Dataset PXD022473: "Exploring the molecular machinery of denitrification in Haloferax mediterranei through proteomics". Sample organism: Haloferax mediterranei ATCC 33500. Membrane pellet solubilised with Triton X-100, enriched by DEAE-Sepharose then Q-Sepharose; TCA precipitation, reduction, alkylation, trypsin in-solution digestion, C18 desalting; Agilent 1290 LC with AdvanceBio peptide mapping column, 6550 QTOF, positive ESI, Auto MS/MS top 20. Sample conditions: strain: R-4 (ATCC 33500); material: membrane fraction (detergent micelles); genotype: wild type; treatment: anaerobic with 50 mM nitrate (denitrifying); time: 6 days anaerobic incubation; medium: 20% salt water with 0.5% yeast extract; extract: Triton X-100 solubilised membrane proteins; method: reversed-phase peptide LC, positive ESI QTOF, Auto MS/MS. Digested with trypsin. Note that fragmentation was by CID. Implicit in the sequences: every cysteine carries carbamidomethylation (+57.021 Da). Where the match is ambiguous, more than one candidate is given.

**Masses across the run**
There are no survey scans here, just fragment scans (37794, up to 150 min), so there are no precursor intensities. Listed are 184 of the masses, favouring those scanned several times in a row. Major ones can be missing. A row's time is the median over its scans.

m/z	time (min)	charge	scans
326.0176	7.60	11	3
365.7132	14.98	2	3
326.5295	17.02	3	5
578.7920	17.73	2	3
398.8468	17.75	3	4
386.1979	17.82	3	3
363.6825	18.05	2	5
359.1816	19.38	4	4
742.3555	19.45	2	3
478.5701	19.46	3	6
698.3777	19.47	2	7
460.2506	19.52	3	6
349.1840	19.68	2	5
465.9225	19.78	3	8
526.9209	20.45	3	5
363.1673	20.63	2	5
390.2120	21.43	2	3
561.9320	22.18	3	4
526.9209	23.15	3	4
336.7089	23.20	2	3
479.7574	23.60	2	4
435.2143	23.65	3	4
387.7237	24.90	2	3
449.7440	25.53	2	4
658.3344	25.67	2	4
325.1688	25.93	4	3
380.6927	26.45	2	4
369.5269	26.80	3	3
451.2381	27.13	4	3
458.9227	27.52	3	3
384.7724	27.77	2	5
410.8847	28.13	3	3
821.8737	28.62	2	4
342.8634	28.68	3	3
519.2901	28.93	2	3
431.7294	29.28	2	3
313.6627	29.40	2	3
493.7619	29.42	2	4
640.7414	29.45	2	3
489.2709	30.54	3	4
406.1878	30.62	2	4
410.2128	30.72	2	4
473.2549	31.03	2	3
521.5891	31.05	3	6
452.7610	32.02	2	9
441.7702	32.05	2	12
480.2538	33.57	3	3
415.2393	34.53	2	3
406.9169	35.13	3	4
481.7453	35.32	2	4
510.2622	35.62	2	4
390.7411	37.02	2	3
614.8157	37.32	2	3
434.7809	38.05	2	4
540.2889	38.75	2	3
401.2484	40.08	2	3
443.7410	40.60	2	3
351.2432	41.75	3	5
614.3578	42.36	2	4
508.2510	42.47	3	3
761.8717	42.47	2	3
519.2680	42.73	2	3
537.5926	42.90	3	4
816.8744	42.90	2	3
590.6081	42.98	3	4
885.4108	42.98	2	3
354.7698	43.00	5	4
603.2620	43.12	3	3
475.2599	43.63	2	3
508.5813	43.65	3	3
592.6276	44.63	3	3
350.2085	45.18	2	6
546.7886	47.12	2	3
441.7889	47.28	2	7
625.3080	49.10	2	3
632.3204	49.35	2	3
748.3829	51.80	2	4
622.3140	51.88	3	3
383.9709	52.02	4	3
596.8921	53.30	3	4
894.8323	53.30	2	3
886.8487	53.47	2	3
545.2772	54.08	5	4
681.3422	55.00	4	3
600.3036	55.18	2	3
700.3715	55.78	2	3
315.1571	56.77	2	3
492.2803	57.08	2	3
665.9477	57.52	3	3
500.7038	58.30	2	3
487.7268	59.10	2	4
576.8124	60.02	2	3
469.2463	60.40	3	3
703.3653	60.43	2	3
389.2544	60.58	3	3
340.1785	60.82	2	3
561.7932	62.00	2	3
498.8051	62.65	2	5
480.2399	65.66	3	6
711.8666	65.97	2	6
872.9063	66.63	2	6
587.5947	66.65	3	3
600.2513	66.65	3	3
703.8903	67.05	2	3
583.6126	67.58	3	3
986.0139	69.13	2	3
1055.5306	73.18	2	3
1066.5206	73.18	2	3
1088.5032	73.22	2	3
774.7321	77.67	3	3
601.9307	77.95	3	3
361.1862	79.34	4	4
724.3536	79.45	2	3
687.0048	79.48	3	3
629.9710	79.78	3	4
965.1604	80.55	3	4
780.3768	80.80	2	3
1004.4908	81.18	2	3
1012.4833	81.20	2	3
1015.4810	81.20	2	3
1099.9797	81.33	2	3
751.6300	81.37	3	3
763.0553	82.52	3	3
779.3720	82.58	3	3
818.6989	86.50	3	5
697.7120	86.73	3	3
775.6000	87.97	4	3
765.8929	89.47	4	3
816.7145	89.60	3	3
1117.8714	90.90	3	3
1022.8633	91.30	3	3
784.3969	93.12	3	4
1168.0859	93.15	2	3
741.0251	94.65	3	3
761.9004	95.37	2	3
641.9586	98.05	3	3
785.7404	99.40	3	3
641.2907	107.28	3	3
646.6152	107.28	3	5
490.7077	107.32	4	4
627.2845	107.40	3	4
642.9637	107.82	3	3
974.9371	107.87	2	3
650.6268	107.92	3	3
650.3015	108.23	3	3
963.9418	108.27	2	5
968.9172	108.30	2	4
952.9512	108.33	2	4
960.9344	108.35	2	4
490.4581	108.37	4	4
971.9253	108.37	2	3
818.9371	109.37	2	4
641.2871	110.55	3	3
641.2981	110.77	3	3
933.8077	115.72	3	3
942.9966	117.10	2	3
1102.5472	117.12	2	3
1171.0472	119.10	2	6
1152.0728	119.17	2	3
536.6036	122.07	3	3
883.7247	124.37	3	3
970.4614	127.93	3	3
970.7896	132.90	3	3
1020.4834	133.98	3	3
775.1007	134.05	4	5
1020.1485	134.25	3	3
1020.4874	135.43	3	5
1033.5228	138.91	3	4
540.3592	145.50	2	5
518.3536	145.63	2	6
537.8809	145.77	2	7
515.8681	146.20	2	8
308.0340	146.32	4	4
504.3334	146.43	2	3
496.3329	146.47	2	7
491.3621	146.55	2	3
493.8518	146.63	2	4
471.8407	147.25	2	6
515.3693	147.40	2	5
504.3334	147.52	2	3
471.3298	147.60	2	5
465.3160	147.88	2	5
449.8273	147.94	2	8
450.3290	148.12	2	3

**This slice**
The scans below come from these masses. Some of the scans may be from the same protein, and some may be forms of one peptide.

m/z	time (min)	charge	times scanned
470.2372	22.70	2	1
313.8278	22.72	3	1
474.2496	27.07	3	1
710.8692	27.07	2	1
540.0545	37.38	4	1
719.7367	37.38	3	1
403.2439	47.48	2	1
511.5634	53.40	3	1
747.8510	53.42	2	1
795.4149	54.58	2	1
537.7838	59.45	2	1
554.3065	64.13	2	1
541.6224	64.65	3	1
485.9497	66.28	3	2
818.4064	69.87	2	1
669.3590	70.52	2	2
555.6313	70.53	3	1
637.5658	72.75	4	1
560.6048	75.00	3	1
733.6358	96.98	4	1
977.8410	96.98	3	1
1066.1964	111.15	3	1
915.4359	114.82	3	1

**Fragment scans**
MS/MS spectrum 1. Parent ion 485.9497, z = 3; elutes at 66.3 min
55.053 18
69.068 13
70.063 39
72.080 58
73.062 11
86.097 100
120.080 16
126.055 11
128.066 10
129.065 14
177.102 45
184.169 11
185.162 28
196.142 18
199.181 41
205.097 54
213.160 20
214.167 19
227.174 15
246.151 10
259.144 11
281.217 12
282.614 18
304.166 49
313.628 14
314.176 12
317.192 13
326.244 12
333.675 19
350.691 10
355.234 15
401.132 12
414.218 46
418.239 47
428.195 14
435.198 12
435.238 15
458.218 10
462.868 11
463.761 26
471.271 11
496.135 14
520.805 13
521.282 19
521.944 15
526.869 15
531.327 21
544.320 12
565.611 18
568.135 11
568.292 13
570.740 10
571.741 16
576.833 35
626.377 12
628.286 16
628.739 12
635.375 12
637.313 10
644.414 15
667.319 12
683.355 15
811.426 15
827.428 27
Peak identities: 827.428 y(8); 414.218 y(8)^2; 463.761 y(9)^2; 576.833 y(11)^2; 626.377 y(12)^2; 205.097 b(2); 304.166 b(3); 177.102 a(2); 326.244 internal-VII; 70.063 immonium P; 72.080 immonium V; 86.097 immonium L/I; 120.080 immonium F
Possible peptides: {"GFVIIVPGTKPGDR": "very likely, 90%"}

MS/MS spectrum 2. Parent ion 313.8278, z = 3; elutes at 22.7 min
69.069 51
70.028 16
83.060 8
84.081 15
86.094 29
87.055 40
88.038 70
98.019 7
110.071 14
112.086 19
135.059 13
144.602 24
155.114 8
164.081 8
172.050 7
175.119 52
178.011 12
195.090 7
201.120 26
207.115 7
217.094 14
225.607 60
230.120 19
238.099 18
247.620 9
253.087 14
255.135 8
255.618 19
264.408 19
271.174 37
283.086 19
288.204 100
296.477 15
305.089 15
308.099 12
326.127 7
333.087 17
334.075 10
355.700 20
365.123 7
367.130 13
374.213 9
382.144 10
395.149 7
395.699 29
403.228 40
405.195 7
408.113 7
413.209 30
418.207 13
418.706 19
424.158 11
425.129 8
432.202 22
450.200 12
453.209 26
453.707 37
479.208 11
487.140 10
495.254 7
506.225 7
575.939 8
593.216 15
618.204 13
Peak identities: 175.119 y(1); 288.204 y(2); 144.602 y(2)^2; 403.228 y(3); 355.700 y(6)^2; 413.209 y(7)^2; 367.130 b(3); 424.158 b(4); 271.174 y(2)-NH3; 87.055 a(1); 86.094 immonium L/I; 88.038 immonium D; 110.071 immonium H; 112.086 immonium R-NH3
Possible peptides: {"NDHGIDLR": "near certain, 99%"}

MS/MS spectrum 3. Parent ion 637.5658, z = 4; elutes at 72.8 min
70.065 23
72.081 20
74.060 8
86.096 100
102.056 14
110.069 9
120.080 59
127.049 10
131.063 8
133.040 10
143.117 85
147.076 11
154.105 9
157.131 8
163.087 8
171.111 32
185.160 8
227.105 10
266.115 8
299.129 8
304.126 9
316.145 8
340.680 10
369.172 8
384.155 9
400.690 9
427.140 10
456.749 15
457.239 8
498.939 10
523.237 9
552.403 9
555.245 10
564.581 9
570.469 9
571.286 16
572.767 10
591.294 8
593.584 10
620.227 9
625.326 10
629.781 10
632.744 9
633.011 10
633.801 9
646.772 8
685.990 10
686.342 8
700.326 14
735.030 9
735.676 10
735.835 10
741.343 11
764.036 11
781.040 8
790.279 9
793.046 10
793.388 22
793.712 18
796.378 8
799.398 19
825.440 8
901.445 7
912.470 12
Peak identities: 74.060 y(1)^2; 571.286 y(5); 700.326 y(6); 799.398 y(7); 912.470 y(8); 456.749 y(8)^2; 735.030 y(19)^3; 764.036 y(20)^3; 793.046 y(21)^3; 171.111 b(2); 735.835 b(14)-H2O^2; 143.117 a(2); 70.065 immonium P; 72.081 immonium V; 86.096 immonium L/I; 102.056 immonium E; 110.069 immonium H; 120.080 immonium F
Possible peptides: {"GISSFVVRPEEDDGFIVEGTEHK": "very likely, 90%"}

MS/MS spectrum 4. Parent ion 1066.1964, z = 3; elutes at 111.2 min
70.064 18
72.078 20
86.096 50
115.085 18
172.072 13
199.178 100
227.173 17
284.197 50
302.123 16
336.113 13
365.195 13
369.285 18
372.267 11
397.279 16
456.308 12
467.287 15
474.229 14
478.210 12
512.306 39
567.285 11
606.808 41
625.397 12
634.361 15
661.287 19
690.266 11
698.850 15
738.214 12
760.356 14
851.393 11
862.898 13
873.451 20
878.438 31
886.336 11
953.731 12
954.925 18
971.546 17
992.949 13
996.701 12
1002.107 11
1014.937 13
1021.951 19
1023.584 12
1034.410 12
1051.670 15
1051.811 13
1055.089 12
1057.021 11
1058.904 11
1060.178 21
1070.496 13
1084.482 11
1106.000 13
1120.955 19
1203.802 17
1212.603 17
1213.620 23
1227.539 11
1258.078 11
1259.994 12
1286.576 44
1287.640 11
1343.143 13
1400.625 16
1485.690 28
Peak identities: 661.287 y(6); 760.356 y(7); 873.451 y(8); 1212.603 y(11); 606.808 y(11)^2; 1258.078 y(24)^2; 1286.576 y(25)^2; 1343.143 y(26)^2; 1400.625 y(27)^2; 1485.690 y(29)^2; 227.173 b(2); 284.197 b(3); 397.279 b(4); 512.306 b(5); 625.397 b(6); 199.178 a(2); 369.285 a(4); 1060.178 parent-H2O^3; 70.064 immonium P; 72.078 immonium V; 86.096 immonium L/I
Possible peptides: {"ILGIDLGTTNSAFAVMEGGDPEIIVNAEGDR, carrying a sodium ion in place of a proton (+21.982 Da) at an undetermined site": "toss-up, 40%", "another sequence or form": "toss-up, 60%"}

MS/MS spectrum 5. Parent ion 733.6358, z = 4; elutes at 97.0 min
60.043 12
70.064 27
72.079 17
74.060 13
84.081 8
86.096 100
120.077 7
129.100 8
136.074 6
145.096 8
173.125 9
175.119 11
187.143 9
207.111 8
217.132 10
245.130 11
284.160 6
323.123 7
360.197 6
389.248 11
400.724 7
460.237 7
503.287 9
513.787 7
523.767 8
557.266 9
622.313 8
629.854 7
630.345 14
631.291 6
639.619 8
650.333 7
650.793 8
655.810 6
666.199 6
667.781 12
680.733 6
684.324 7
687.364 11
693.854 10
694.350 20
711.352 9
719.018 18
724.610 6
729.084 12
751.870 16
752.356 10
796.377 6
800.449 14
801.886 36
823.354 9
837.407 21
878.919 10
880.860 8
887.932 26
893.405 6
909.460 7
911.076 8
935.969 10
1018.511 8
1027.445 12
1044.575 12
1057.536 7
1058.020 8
Peak identities: 175.119 y(1); 389.248 y(3); 796.377 y(6); 909.460 y(7); 523.767 y(8)^2; 650.333 y(11)^2; 693.854 y(12)^2; 801.886 y(14)^2; 837.407 y(15)^2; 887.932 y(16)^2; 711.352 y(19)^3; 460.237 b(4); 687.364 b(6); 800.449 b(7); 400.724 b(7)^2; 1044.575 b(9); 629.854 b(11)^2; 878.919 y(16)-H2O^2; 935.969 y(17)-NH3^2; 1057.536 y(19)-H2O^2; 1058.020 y(19)-NH3^2; 513.787 b(9)-H2O^2; 217.132 internal-PF-CO; 245.130 internal-PF; 60.043 immonium S; 70.064 immonium P; 72.079 immonium V; 74.060 immonium T; 84.081 immonium K-NH3; 86.096 immonium L/I; 136.074 immonium Y
Possible peptides: {"KETTINLPFITATDSGPVHLEYDLTR": "near certain, 99%"}

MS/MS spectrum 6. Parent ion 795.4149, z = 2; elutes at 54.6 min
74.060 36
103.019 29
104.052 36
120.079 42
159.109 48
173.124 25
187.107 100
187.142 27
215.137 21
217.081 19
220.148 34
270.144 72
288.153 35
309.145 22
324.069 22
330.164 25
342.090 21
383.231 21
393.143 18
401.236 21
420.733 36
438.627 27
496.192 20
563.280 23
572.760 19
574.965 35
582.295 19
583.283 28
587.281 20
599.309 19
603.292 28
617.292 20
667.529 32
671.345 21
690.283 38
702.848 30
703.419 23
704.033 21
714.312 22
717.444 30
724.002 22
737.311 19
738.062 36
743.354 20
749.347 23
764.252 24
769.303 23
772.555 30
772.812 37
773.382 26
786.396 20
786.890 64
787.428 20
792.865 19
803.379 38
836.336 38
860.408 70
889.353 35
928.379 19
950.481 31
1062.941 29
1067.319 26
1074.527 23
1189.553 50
Peak identities: 803.379 y(8); 860.408 y(9); 1074.527 y(11); 1189.553 y(12); 187.107 b(2); 288.153 b(3); 401.236 b(4); 787.428 b(8); 671.345 y(7)-NH3; 270.144 b(3)-H2O; 383.231 b(4)-H2O; 599.309 b(6)-H2O; 159.109 a(2); 786.396 parent-H2O^2; 786.890 parent-NH3^2; 330.164 internal-TID; 74.060 immonium T
Possible peptides: {"SVTIDTLGDQGDGIAK": "very likely, 90%"}

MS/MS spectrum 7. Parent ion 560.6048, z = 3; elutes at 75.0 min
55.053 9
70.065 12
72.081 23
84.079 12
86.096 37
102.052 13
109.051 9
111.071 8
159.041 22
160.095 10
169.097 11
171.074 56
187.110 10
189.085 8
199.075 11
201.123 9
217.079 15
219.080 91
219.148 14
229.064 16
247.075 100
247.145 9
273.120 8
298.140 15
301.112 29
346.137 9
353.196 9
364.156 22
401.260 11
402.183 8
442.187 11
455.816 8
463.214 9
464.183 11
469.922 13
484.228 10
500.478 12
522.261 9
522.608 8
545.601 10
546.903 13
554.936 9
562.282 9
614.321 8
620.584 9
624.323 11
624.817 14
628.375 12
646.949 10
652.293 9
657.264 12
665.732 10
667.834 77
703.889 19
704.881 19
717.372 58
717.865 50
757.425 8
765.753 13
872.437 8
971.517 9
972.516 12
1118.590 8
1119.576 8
Peak identities: 628.375 y(5); 757.425 y(6); 872.437 y(7); 971.517 y(8); 1118.590 y(9); 624.323 y(10)^2; 667.834 y(11)^2; 717.372 y(12)^2; 522.261 y(13)^3; 247.075 b(2); 346.137 b(3); 229.064 b(2)-H2O; 219.080 a(2); 554.936 parent-NH3^3; 70.065 immonium P; 72.081 immonium V
Possible peptides: {"DMVSEFVDEEVKPR": "near certain, 99%"}

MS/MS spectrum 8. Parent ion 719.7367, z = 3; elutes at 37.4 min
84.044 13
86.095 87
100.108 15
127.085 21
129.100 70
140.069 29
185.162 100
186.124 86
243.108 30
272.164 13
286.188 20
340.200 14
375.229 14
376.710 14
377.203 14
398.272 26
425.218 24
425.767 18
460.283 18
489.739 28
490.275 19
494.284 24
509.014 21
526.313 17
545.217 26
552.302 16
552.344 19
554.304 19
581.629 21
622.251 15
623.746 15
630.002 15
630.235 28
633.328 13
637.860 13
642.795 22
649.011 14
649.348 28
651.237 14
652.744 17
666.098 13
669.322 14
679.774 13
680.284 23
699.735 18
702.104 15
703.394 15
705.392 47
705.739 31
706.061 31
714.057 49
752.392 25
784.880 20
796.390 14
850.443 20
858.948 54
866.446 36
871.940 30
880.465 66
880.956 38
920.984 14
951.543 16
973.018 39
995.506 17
Peak identities: -
Possible peptides: no reliable match

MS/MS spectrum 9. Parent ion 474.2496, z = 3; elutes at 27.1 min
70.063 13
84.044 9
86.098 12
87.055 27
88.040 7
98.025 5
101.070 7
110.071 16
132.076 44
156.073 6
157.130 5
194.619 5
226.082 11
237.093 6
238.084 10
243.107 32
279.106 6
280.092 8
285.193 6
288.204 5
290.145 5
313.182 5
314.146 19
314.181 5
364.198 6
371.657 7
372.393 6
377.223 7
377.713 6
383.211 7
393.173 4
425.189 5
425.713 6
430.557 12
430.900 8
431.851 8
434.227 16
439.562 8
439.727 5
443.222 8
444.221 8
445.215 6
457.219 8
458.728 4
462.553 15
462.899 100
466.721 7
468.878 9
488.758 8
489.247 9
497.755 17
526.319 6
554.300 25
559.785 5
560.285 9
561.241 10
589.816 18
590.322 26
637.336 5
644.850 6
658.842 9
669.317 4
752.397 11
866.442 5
Peak identities: 288.204 y(2); 526.319 y(4); 752.397 y(6); 866.442 y(7); 497.755 y(8)^2; 554.300 y(9)^2; 589.816 y(10)^2; 243.107 b(2); 314.146 b(3); 637.336 y(5)-H2O; 488.758 y(8)-H2O^2; 489.247 y(8)-NH3^2; 644.850 y(11)-H2O^2; 226.082 b(2)-NH3; 87.055 a(1); 70.063 immonium P; 84.044 immonium E-H2O; 86.098 immonium L/I; 101.070 immonium Q; 110.071 immonium H; 590.322 y(10)^2 M+1
Possible peptides: {"NQAIQNPEHTIR": "near certain, 99%"}

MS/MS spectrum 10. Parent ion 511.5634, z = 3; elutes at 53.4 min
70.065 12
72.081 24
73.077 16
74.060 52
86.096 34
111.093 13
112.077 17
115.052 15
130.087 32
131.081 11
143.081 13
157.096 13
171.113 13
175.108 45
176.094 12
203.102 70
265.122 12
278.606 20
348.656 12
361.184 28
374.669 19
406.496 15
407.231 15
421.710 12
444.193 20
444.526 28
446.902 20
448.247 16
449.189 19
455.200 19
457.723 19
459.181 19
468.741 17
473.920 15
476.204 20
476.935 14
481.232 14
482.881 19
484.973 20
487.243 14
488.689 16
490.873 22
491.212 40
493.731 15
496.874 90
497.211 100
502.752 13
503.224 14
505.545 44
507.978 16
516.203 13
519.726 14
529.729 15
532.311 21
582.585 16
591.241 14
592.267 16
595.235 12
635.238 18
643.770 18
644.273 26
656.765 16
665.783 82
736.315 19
Peak identities: -
Possible peptides: no reliable match

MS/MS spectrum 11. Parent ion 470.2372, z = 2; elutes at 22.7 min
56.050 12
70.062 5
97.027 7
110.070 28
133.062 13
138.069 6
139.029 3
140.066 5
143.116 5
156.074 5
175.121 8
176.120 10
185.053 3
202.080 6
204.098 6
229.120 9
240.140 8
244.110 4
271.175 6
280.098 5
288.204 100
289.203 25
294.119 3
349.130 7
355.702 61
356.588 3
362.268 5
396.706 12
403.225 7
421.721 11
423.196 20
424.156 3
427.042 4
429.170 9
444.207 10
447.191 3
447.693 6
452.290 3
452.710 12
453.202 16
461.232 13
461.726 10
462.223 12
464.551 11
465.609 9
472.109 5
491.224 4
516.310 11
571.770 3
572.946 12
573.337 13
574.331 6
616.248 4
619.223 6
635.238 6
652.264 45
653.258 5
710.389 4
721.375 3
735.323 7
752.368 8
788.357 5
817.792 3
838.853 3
The same neutral mass as scan 2, at another charge and at about the same time. Shared peaks include that scan's b(4), y(1), y(2), y(3) and y(6)^2.
Peak identities: 175.121 y(1); 288.204 y(2); 403.225 y(3); 516.310 y(4); 573.337 y(5); 710.389 y(6); 355.702 y(6)^2; 424.156 b(4); 652.264 b(6); 271.175 y(2)-NH3; 349.130 b(3)-H2O; 635.238 b(6)-NH3; 202.080 a(2); 461.232 parent-H2O^2; 461.726 parent-NH3^2; 423.196 internal-DHGI; 110.070 immonium H
Possible peptides: {"NDHGIDLR": "near certain, 99%"}

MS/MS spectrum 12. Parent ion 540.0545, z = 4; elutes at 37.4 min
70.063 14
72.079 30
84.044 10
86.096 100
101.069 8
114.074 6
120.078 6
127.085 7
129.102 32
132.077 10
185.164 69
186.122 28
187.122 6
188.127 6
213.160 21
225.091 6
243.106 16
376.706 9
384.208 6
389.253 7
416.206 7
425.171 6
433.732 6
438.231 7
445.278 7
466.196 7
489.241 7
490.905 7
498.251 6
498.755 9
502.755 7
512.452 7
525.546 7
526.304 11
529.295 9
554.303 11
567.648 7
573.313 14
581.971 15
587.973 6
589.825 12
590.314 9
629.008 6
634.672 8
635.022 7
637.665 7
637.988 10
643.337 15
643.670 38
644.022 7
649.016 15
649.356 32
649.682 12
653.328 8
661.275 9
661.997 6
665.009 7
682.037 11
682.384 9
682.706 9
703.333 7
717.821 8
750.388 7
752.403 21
Peak identities: 389.253 y(3); 526.304 y(4); 752.403 y(6); 376.706 y(6)^2; 433.732 y(7)^2; 554.303 y(9)^2; 589.825 y(10)^2; 649.016 y(17)^3; 682.037 y(18)^3; 213.160 b(2); 590.314 b(16)^3; 186.122 y(3)-H2O^2; 489.241 y(8)-NH3^2; 185.164 a(2); 70.063 immonium P; 72.079 immonium V; 84.044 immonium E-H2O; 86.096 immonium L/I; 101.069 immonium Q; 649.356 y(17)^3 M+1
Possible peptides: {"LVGK[+43.0058]PAKNQAIQNPEHTIR": "long shot, 20%", "LVGKPAK[+43.0058]NQAIQNPEHTIR": "long shot, 15%", "another sequence or form": "likely, 65%"}
The site of the modification is ambiguous.

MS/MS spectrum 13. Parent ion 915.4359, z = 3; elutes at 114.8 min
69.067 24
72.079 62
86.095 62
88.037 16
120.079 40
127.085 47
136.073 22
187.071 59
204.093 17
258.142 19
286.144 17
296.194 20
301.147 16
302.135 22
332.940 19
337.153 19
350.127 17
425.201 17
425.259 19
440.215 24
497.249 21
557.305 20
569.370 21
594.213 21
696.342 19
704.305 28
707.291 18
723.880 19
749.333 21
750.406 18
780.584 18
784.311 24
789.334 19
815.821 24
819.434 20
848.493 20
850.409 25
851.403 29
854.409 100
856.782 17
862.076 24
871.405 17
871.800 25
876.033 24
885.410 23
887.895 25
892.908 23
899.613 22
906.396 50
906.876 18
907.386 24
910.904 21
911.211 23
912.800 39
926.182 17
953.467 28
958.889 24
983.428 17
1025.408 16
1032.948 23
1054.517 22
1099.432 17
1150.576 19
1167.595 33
Peak identities: 854.409 y(7); 953.467 y(8); 1054.517 y(9); 1167.595 y(10); 819.434 y(14)^2; 187.071 b(2); 594.213 b(5); 707.291 b(6); 704.305 b(12)^2; 1150.576 y(10)-NH3; 887.895 b(16)-NH3^2; 72.079 immonium V; 86.095 immonium L/I; 120.079 immonium F
Possible peptides: {"DAEDYLGDEVEK[+43.0058]AVITVPAYFNDK": "long shot, 35%", "another sequence or form": "likely, 65%"}

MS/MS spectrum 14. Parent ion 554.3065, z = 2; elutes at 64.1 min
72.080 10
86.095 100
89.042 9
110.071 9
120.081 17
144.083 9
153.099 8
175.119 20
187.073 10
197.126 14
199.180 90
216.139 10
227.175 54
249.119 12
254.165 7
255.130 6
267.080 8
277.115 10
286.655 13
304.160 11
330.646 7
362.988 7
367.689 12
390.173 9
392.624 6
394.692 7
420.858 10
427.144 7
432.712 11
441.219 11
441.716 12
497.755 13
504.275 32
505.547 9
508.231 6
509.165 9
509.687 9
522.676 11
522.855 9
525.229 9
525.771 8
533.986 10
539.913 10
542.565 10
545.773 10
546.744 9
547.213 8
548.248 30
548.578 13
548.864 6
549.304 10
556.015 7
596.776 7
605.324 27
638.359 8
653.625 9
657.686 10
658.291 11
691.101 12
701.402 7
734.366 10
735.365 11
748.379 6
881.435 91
Peak identities: 175.119 y(1); 304.160 y(2); 504.275 y(4); 605.324 y(5); 734.366 y(6); 367.689 y(6)^2; 881.435 y(7); 441.219 y(7)^2; 227.175 b(2); 432.712 y(7)-NH3^2; 199.180 a(2); 86.095 immonium L/I; 120.081 immonium F; 441.716 y(7)^2 M+1
Possible peptides: {"LLFETSIER": "near certain, 99%"}

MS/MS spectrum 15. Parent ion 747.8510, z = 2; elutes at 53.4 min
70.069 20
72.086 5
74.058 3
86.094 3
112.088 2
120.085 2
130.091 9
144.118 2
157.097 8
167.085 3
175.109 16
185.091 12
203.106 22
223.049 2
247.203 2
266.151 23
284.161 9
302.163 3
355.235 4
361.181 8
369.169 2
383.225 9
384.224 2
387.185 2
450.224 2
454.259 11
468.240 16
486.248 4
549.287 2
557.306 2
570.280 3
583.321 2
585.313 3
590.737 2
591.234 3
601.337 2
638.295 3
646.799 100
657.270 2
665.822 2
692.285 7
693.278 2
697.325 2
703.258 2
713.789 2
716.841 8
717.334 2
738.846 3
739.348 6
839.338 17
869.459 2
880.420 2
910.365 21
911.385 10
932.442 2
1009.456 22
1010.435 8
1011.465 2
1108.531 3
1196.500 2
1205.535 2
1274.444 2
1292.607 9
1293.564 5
Peak identities: 361.181 y(3); 591.234 y(5); 692.285 y(6); 839.338 y(7); 1009.456 y(9); 1108.531 y(10); 1292.607 y(12); 646.799 y(12)^2; 697.325 y(13)^2; 203.106 b(2); 387.185 b(4); 486.248 b(5); 585.313 b(6); 638.295 y(12)-NH3^2; 185.091 b(2)-H2O; 369.169 b(4)-H2O; 468.240 b(5)-H2O; 175.109 a(2); 738.846 parent-H2O^2; 739.348 parent-NH3^2; 284.161 internal-PSV; 383.225 internal-PSVV
Possible peptides: {"TTPSVVAFTDDGER": "very likely, 90%"}

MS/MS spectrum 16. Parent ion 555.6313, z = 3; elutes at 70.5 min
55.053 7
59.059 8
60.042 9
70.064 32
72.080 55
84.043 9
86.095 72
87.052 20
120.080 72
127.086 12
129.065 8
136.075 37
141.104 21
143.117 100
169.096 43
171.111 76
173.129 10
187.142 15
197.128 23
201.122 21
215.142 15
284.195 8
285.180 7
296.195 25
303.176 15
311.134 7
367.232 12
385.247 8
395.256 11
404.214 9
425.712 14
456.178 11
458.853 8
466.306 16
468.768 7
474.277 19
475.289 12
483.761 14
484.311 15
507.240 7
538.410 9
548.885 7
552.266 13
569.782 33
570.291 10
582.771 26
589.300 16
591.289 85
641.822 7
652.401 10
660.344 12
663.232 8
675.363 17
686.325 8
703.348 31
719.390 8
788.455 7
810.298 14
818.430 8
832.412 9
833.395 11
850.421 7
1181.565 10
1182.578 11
Peak identities: 303.176 y(2); 474.277 y(3); 589.300 y(4); 703.348 y(5); 850.421 y(6); 425.712 y(6)^2; 507.240 y(7)^2; 1181.565 y(9); 591.289 y(9)^2; 171.111 b(2); 284.195 b(3); 385.247 b(4); 484.311 b(5); 652.401 b(7); 686.325 y(5)-NH3; 832.412 y(6)-H2O; 833.395 y(6)-NH3; 582.771 y(9)-NH3^2; 367.232 b(4)-H2O; 466.306 b(5)-H2O; 143.117 a(2); 141.104 internal-PA-CO; 169.096 internal-PA; 173.129 internal-TV-CO; 197.128 internal-VP; 201.122 internal-TV; 70.064 immonium P; 72.080 immonium V; 84.043 immonium Q-NH3; 86.095 immonium L/I; 120.080 immonium F; 136.075 immonium Y; 1182.578 y(9) M+1
Possible peptides: {"AVITVPAYFNDK[+43.0058]QR": "very likely, 90%"}

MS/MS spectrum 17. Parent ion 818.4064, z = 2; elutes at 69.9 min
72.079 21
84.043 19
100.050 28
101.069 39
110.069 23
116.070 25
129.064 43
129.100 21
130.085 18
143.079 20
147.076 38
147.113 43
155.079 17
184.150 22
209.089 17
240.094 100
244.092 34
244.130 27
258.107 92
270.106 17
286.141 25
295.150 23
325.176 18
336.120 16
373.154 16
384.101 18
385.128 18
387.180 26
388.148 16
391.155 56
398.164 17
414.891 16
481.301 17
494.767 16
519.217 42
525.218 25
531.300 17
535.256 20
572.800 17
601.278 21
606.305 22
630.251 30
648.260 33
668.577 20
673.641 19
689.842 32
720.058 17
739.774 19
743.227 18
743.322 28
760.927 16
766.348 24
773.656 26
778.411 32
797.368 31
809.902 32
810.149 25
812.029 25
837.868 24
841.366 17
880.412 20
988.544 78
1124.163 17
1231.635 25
Peak identities: 147.113 y(1); 778.411 y(7); 988.544 y(9); 494.767 y(9)^2; 1231.635 y(11); 689.842 y(12)^2; 258.107 b(2); 648.260 b(5); 130.085 y(1)-NH3; 240.094 b(2)-H2O; 388.148 b(3)-NH3; 630.251 b(5)-H2O; 841.366 b(7)-NH3; 809.902 parent-NH3^2; 286.141 internal-IGD; 519.217 internal-QFDQ; 84.043 immonium E-H2O
Possible peptides: {"EQFDQPIGDFQAIK": "very likely, 90%"}

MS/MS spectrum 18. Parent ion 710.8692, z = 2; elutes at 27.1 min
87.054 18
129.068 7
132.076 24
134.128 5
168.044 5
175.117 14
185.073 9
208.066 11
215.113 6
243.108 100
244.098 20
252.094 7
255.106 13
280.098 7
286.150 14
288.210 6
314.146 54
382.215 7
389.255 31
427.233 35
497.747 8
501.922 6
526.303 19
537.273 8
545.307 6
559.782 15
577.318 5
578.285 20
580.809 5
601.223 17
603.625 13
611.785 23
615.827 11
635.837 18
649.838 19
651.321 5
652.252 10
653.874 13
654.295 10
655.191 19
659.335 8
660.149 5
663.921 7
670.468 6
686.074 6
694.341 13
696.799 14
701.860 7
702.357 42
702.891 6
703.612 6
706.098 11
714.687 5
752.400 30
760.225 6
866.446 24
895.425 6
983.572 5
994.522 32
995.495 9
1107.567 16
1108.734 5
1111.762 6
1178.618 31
The same neutral mass as scan 9, in a different charge state and at about the same time. The peaks in common include that scan's b(2), b(3), y(6), y(7) and y(8)^2.
Peak identities: 175.117 y(1); 389.255 y(3); 526.303 y(4); 752.400 y(6); 866.446 y(7); 994.522 y(8); 497.747 y(8)^2; 1178.618 y(10); 243.108 b(2); 314.146 b(3); 427.233 b(4); 895.425 b(8); 580.809 y(10)-H2O^2; 537.273 b(5)-H2O; 651.321 b(6)-H2O; 87.054 a(1); 215.113 a(2); 286.150 a(3); 701.860 parent-H2O^2; 702.357 parent-NH3^2
Possible peptides: {"NQAIQNPEHTIR": "near certain, 99%"}

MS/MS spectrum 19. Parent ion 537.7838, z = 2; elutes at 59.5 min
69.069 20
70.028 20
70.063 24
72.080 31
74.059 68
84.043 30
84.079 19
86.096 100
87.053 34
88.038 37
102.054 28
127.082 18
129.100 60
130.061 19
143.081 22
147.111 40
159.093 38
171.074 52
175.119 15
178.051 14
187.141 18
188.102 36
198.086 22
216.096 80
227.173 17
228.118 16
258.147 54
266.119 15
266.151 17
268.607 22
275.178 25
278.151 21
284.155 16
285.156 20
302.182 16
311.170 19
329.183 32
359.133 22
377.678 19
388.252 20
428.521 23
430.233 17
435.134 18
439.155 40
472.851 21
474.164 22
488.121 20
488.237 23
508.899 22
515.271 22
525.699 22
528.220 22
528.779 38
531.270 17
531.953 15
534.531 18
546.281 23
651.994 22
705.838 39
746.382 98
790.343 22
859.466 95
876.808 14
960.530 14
Peak identities: 147.111 y(1); 388.252 y(3); 746.382 y(6); 859.466 y(7); 430.233 y(7)^2; 960.530 y(8); 216.096 b(2); 329.183 b(3); 129.100 y(1)-H2O; 258.147 y(2)-NH3; 198.086 b(2)-H2O; 311.170 b(3)-H2O; 188.102 a(2); 528.779 parent-H2O^2; 359.133 internal-GDW; 74.059 immonium T; 84.043 immonium Q-NH3; 84.079 immonium K-NH3; 86.096 immonium L/I; 88.038 immonium D; 159.093 immonium W
Possible peptides: {"NTIGDWLQK": "near certain, 98%"}

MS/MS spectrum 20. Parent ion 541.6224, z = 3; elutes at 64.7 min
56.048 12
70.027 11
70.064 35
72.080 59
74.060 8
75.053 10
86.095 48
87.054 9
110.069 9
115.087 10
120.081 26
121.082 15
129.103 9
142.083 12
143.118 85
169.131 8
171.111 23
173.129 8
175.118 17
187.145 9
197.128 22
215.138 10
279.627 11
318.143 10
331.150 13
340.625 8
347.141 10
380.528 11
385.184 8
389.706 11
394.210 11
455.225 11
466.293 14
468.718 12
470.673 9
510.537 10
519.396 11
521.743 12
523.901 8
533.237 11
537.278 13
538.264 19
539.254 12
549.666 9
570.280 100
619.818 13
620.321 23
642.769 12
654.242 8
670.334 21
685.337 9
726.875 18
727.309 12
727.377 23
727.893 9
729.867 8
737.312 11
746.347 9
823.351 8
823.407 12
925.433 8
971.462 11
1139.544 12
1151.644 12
Against scan 16, this peptide measures about 42.03 Da lighter. Recurring here: scan 16's b(2). Shifted by that mass, divided by the ion's charge: that scan's y(9) to 1139.544, y(9)^2 to 570.280.
Peak identities: 175.118 y(1); 971.462 y(7); 521.743 y(8)^2; 1139.544 y(9); 570.280 y(9)^2; 619.818 y(10)^2; 670.334 y(11)^2; 726.875 y(12)^2; 171.111 b(2); 466.293 b(5)-H2O; 143.118 a(2); 187.145 internal-IT-CO; 197.128 internal-VP; 215.138 internal-IT; 70.064 immonium P; 72.080 immonium V; 74.060 immonium T; 86.095 immonium L/I; 120.081 immonium F; 727.377 y(12)^2 M+1
Possible peptides: {"AVITVPAYFN[+0.9840]DKQR": "toss-up, 50%", "AVITVPAYFNDKQ[+0.9840]R": "toss-up, 45%"}
The site of the modification is ambiguous.

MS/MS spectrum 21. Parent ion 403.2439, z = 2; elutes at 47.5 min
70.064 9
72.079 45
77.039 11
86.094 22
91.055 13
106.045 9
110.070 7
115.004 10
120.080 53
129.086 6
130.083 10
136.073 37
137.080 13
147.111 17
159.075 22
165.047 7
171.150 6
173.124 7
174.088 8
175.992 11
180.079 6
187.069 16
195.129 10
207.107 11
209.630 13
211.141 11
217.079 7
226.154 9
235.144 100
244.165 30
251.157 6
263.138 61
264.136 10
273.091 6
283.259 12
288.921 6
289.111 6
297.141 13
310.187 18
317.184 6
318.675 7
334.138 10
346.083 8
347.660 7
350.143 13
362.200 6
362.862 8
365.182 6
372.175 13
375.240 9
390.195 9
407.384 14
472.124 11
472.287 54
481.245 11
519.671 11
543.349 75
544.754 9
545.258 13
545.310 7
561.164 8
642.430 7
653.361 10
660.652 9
Peak identities: 147.111 y(1); 244.165 y(2); 543.349 y(5); 263.138 b(2); 226.154 y(2)-H2O; 235.144 a(2); 70.064 immonium P; 72.079 immonium V; 86.094 immonium L/I
Possible peptides: {"YVVSIPK": "very likely, 90%"}

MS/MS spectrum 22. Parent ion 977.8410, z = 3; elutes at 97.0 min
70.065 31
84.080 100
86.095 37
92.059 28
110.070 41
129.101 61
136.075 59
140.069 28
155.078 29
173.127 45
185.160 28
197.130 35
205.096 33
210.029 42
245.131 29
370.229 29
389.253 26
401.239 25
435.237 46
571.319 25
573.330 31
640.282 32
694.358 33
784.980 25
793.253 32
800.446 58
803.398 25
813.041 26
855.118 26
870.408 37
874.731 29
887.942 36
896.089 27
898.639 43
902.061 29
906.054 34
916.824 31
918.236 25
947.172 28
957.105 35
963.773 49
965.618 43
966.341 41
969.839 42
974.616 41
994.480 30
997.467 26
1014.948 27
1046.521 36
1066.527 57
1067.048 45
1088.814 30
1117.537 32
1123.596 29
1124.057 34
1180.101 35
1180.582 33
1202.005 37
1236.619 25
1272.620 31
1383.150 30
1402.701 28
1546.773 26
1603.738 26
The same neutral mass as scan 5, at another charge and at about the same time. Recurring here: that scan's b(7), y(3) and y(16)^2.
Peak identities: 389.253 y(3); 1046.521 y(8); 887.942 y(16)^2; 1066.527 y(19)^2; 1180.101 y(21)^2; 1236.619 y(22)^2; 573.330 b(5); 800.446 b(7); 70.065 immonium P; 84.080 immonium K-NH3; 86.095 immonium L/I; 110.070 immonium H; 136.075 immonium Y
Possible peptides: {"KETTINLPFITATDSGPVHLEYDLTR": "toss-up, 60%", "another sequence or form": "toss-up, 40%"}

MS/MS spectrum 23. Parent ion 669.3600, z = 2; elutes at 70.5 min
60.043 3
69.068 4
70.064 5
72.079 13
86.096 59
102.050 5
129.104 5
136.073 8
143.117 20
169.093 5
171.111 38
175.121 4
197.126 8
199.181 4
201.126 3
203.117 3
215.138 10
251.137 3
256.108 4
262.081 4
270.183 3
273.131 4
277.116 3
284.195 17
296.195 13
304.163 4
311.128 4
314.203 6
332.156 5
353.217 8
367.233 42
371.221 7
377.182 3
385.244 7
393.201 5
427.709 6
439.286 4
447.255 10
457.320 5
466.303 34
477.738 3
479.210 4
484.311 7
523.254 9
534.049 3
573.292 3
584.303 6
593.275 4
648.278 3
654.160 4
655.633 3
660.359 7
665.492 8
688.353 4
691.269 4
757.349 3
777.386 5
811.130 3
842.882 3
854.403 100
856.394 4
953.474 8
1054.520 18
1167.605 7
Against scan 16, the neutral mass is about 327.17 Da lighter. Shared peaks include scan 16's b(2), b(3), b(4) and b(5). Moved by the same mass, divided by the ion's charge: that scan's y(6) to 523.254 (y(4) here), y(9) to 854.403 (y(7) here), y(9)^2 to 427.709 (y(7)^2 here).
Peak identities: 523.254 y(4); 757.349 y(6); 854.403 y(7); 427.709 y(7)^2; 953.474 y(8); 1054.520 y(9); 1167.605 y(10); 584.303 y(10)^2; 171.111 b(2); 284.195 b(3); 385.244 b(4); 484.311 b(5); 367.233 b(4)-H2O; 466.303 b(5)-H2O; 143.117 a(2); 660.359 parent-H2O^2; 215.138 internal-IT; 593.275 internal-PAYFN; 70.064 immonium P; 72.079 immonium V; 86.096 immonium L/I; 136.073 immonium Y
Possible peptides: {"AVITVPAYFNDK": "near certain, 99%"}

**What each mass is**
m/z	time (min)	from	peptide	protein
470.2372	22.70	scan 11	NDHGIDLR	dnaK
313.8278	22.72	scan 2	NDHGIDLR	dnaK
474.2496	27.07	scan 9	NQAIQNPEHTIR	dnaK
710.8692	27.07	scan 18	NQAIQNPEHTIR	dnaK
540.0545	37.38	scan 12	LVGK[+43.0058]PAKNQAIQNPEHTIR (only a guess)	dnaK, if the peptide is right
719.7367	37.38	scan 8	not assigned	-
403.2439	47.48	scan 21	YVVSIPK	TRAM domain-containing protein (I3R9V6)
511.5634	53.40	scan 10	not assigned	-
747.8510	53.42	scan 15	TTPSVVAFTDDGER	dnaK
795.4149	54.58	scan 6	SVTIDTLGDQGDGIAK	TRAM domain-containing protein (I3R9V6)
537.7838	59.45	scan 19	NTIGDWLQK	acd
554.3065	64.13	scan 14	LLFETSIER	TRAM domain-containing protein (I3R9V6)
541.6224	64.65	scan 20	AVITVPAYFN[+0.9840]DKQR (site uncertain)	dnaK
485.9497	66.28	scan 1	GFVIIVPGTKPGDR	TRAM domain-containing protein (I3R9V6)
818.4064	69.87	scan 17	EQFDQPIGDFQAIK	acd
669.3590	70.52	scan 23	AVITVPAYFNDK	dnaK
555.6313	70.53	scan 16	AVITVPAYFNDK[+43.0058]QR	dnaK
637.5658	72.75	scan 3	GISSFVVRPEEDDGFIVEGTEHK	acd
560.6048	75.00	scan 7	DMVSEFVDEEVKPR	acd
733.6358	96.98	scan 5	KETTINLPFITATDSGPVHLEYDLTR	dnaK
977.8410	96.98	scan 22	KETTINLPFITATDSGPVHLEYDLTR (uncertain)	dnaK, if the peptide is right
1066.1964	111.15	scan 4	ILGIDLGTTNSAFAVMEGGDPEIIVNAEGDR with a sodium ion in place of a proton (+21.982 Da); the site is not settled (only a guess)	dnaK, if the peptide is right
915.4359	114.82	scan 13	DAEDYLGDEVEK[+43.0058]AVITVPAYFNDK (only a guess)	dnaK, if the peptide is right

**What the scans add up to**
- Scans 1, 6, 14 and 21: 4 peptides of TRAM domain-containing protein (HFX_5182, I3R9V6). These scans cover residues 10-18, 23-29, 105-120 and 124-137 of its 161 residues.
- Scans 2, 5, 9, 11, 15, 16, 18, 20 and 23: 6 peptides of Chaperone protein DnaK (dnaK, Q9HHB9). These scans cover residues 37-50, 58-69, 117-130, 220-227 and 251-276 of its 625 residues. Scans 4, 12, 13 and 22 may belong here too.
- Scans 3, 7, 17 and 19: 4 peptides of Acyl-CoA dehydrogenase (acd, I3R3Q8). These scans cover residues 14-27, 180-202, 270-283 and 372-380 of its 380 residues.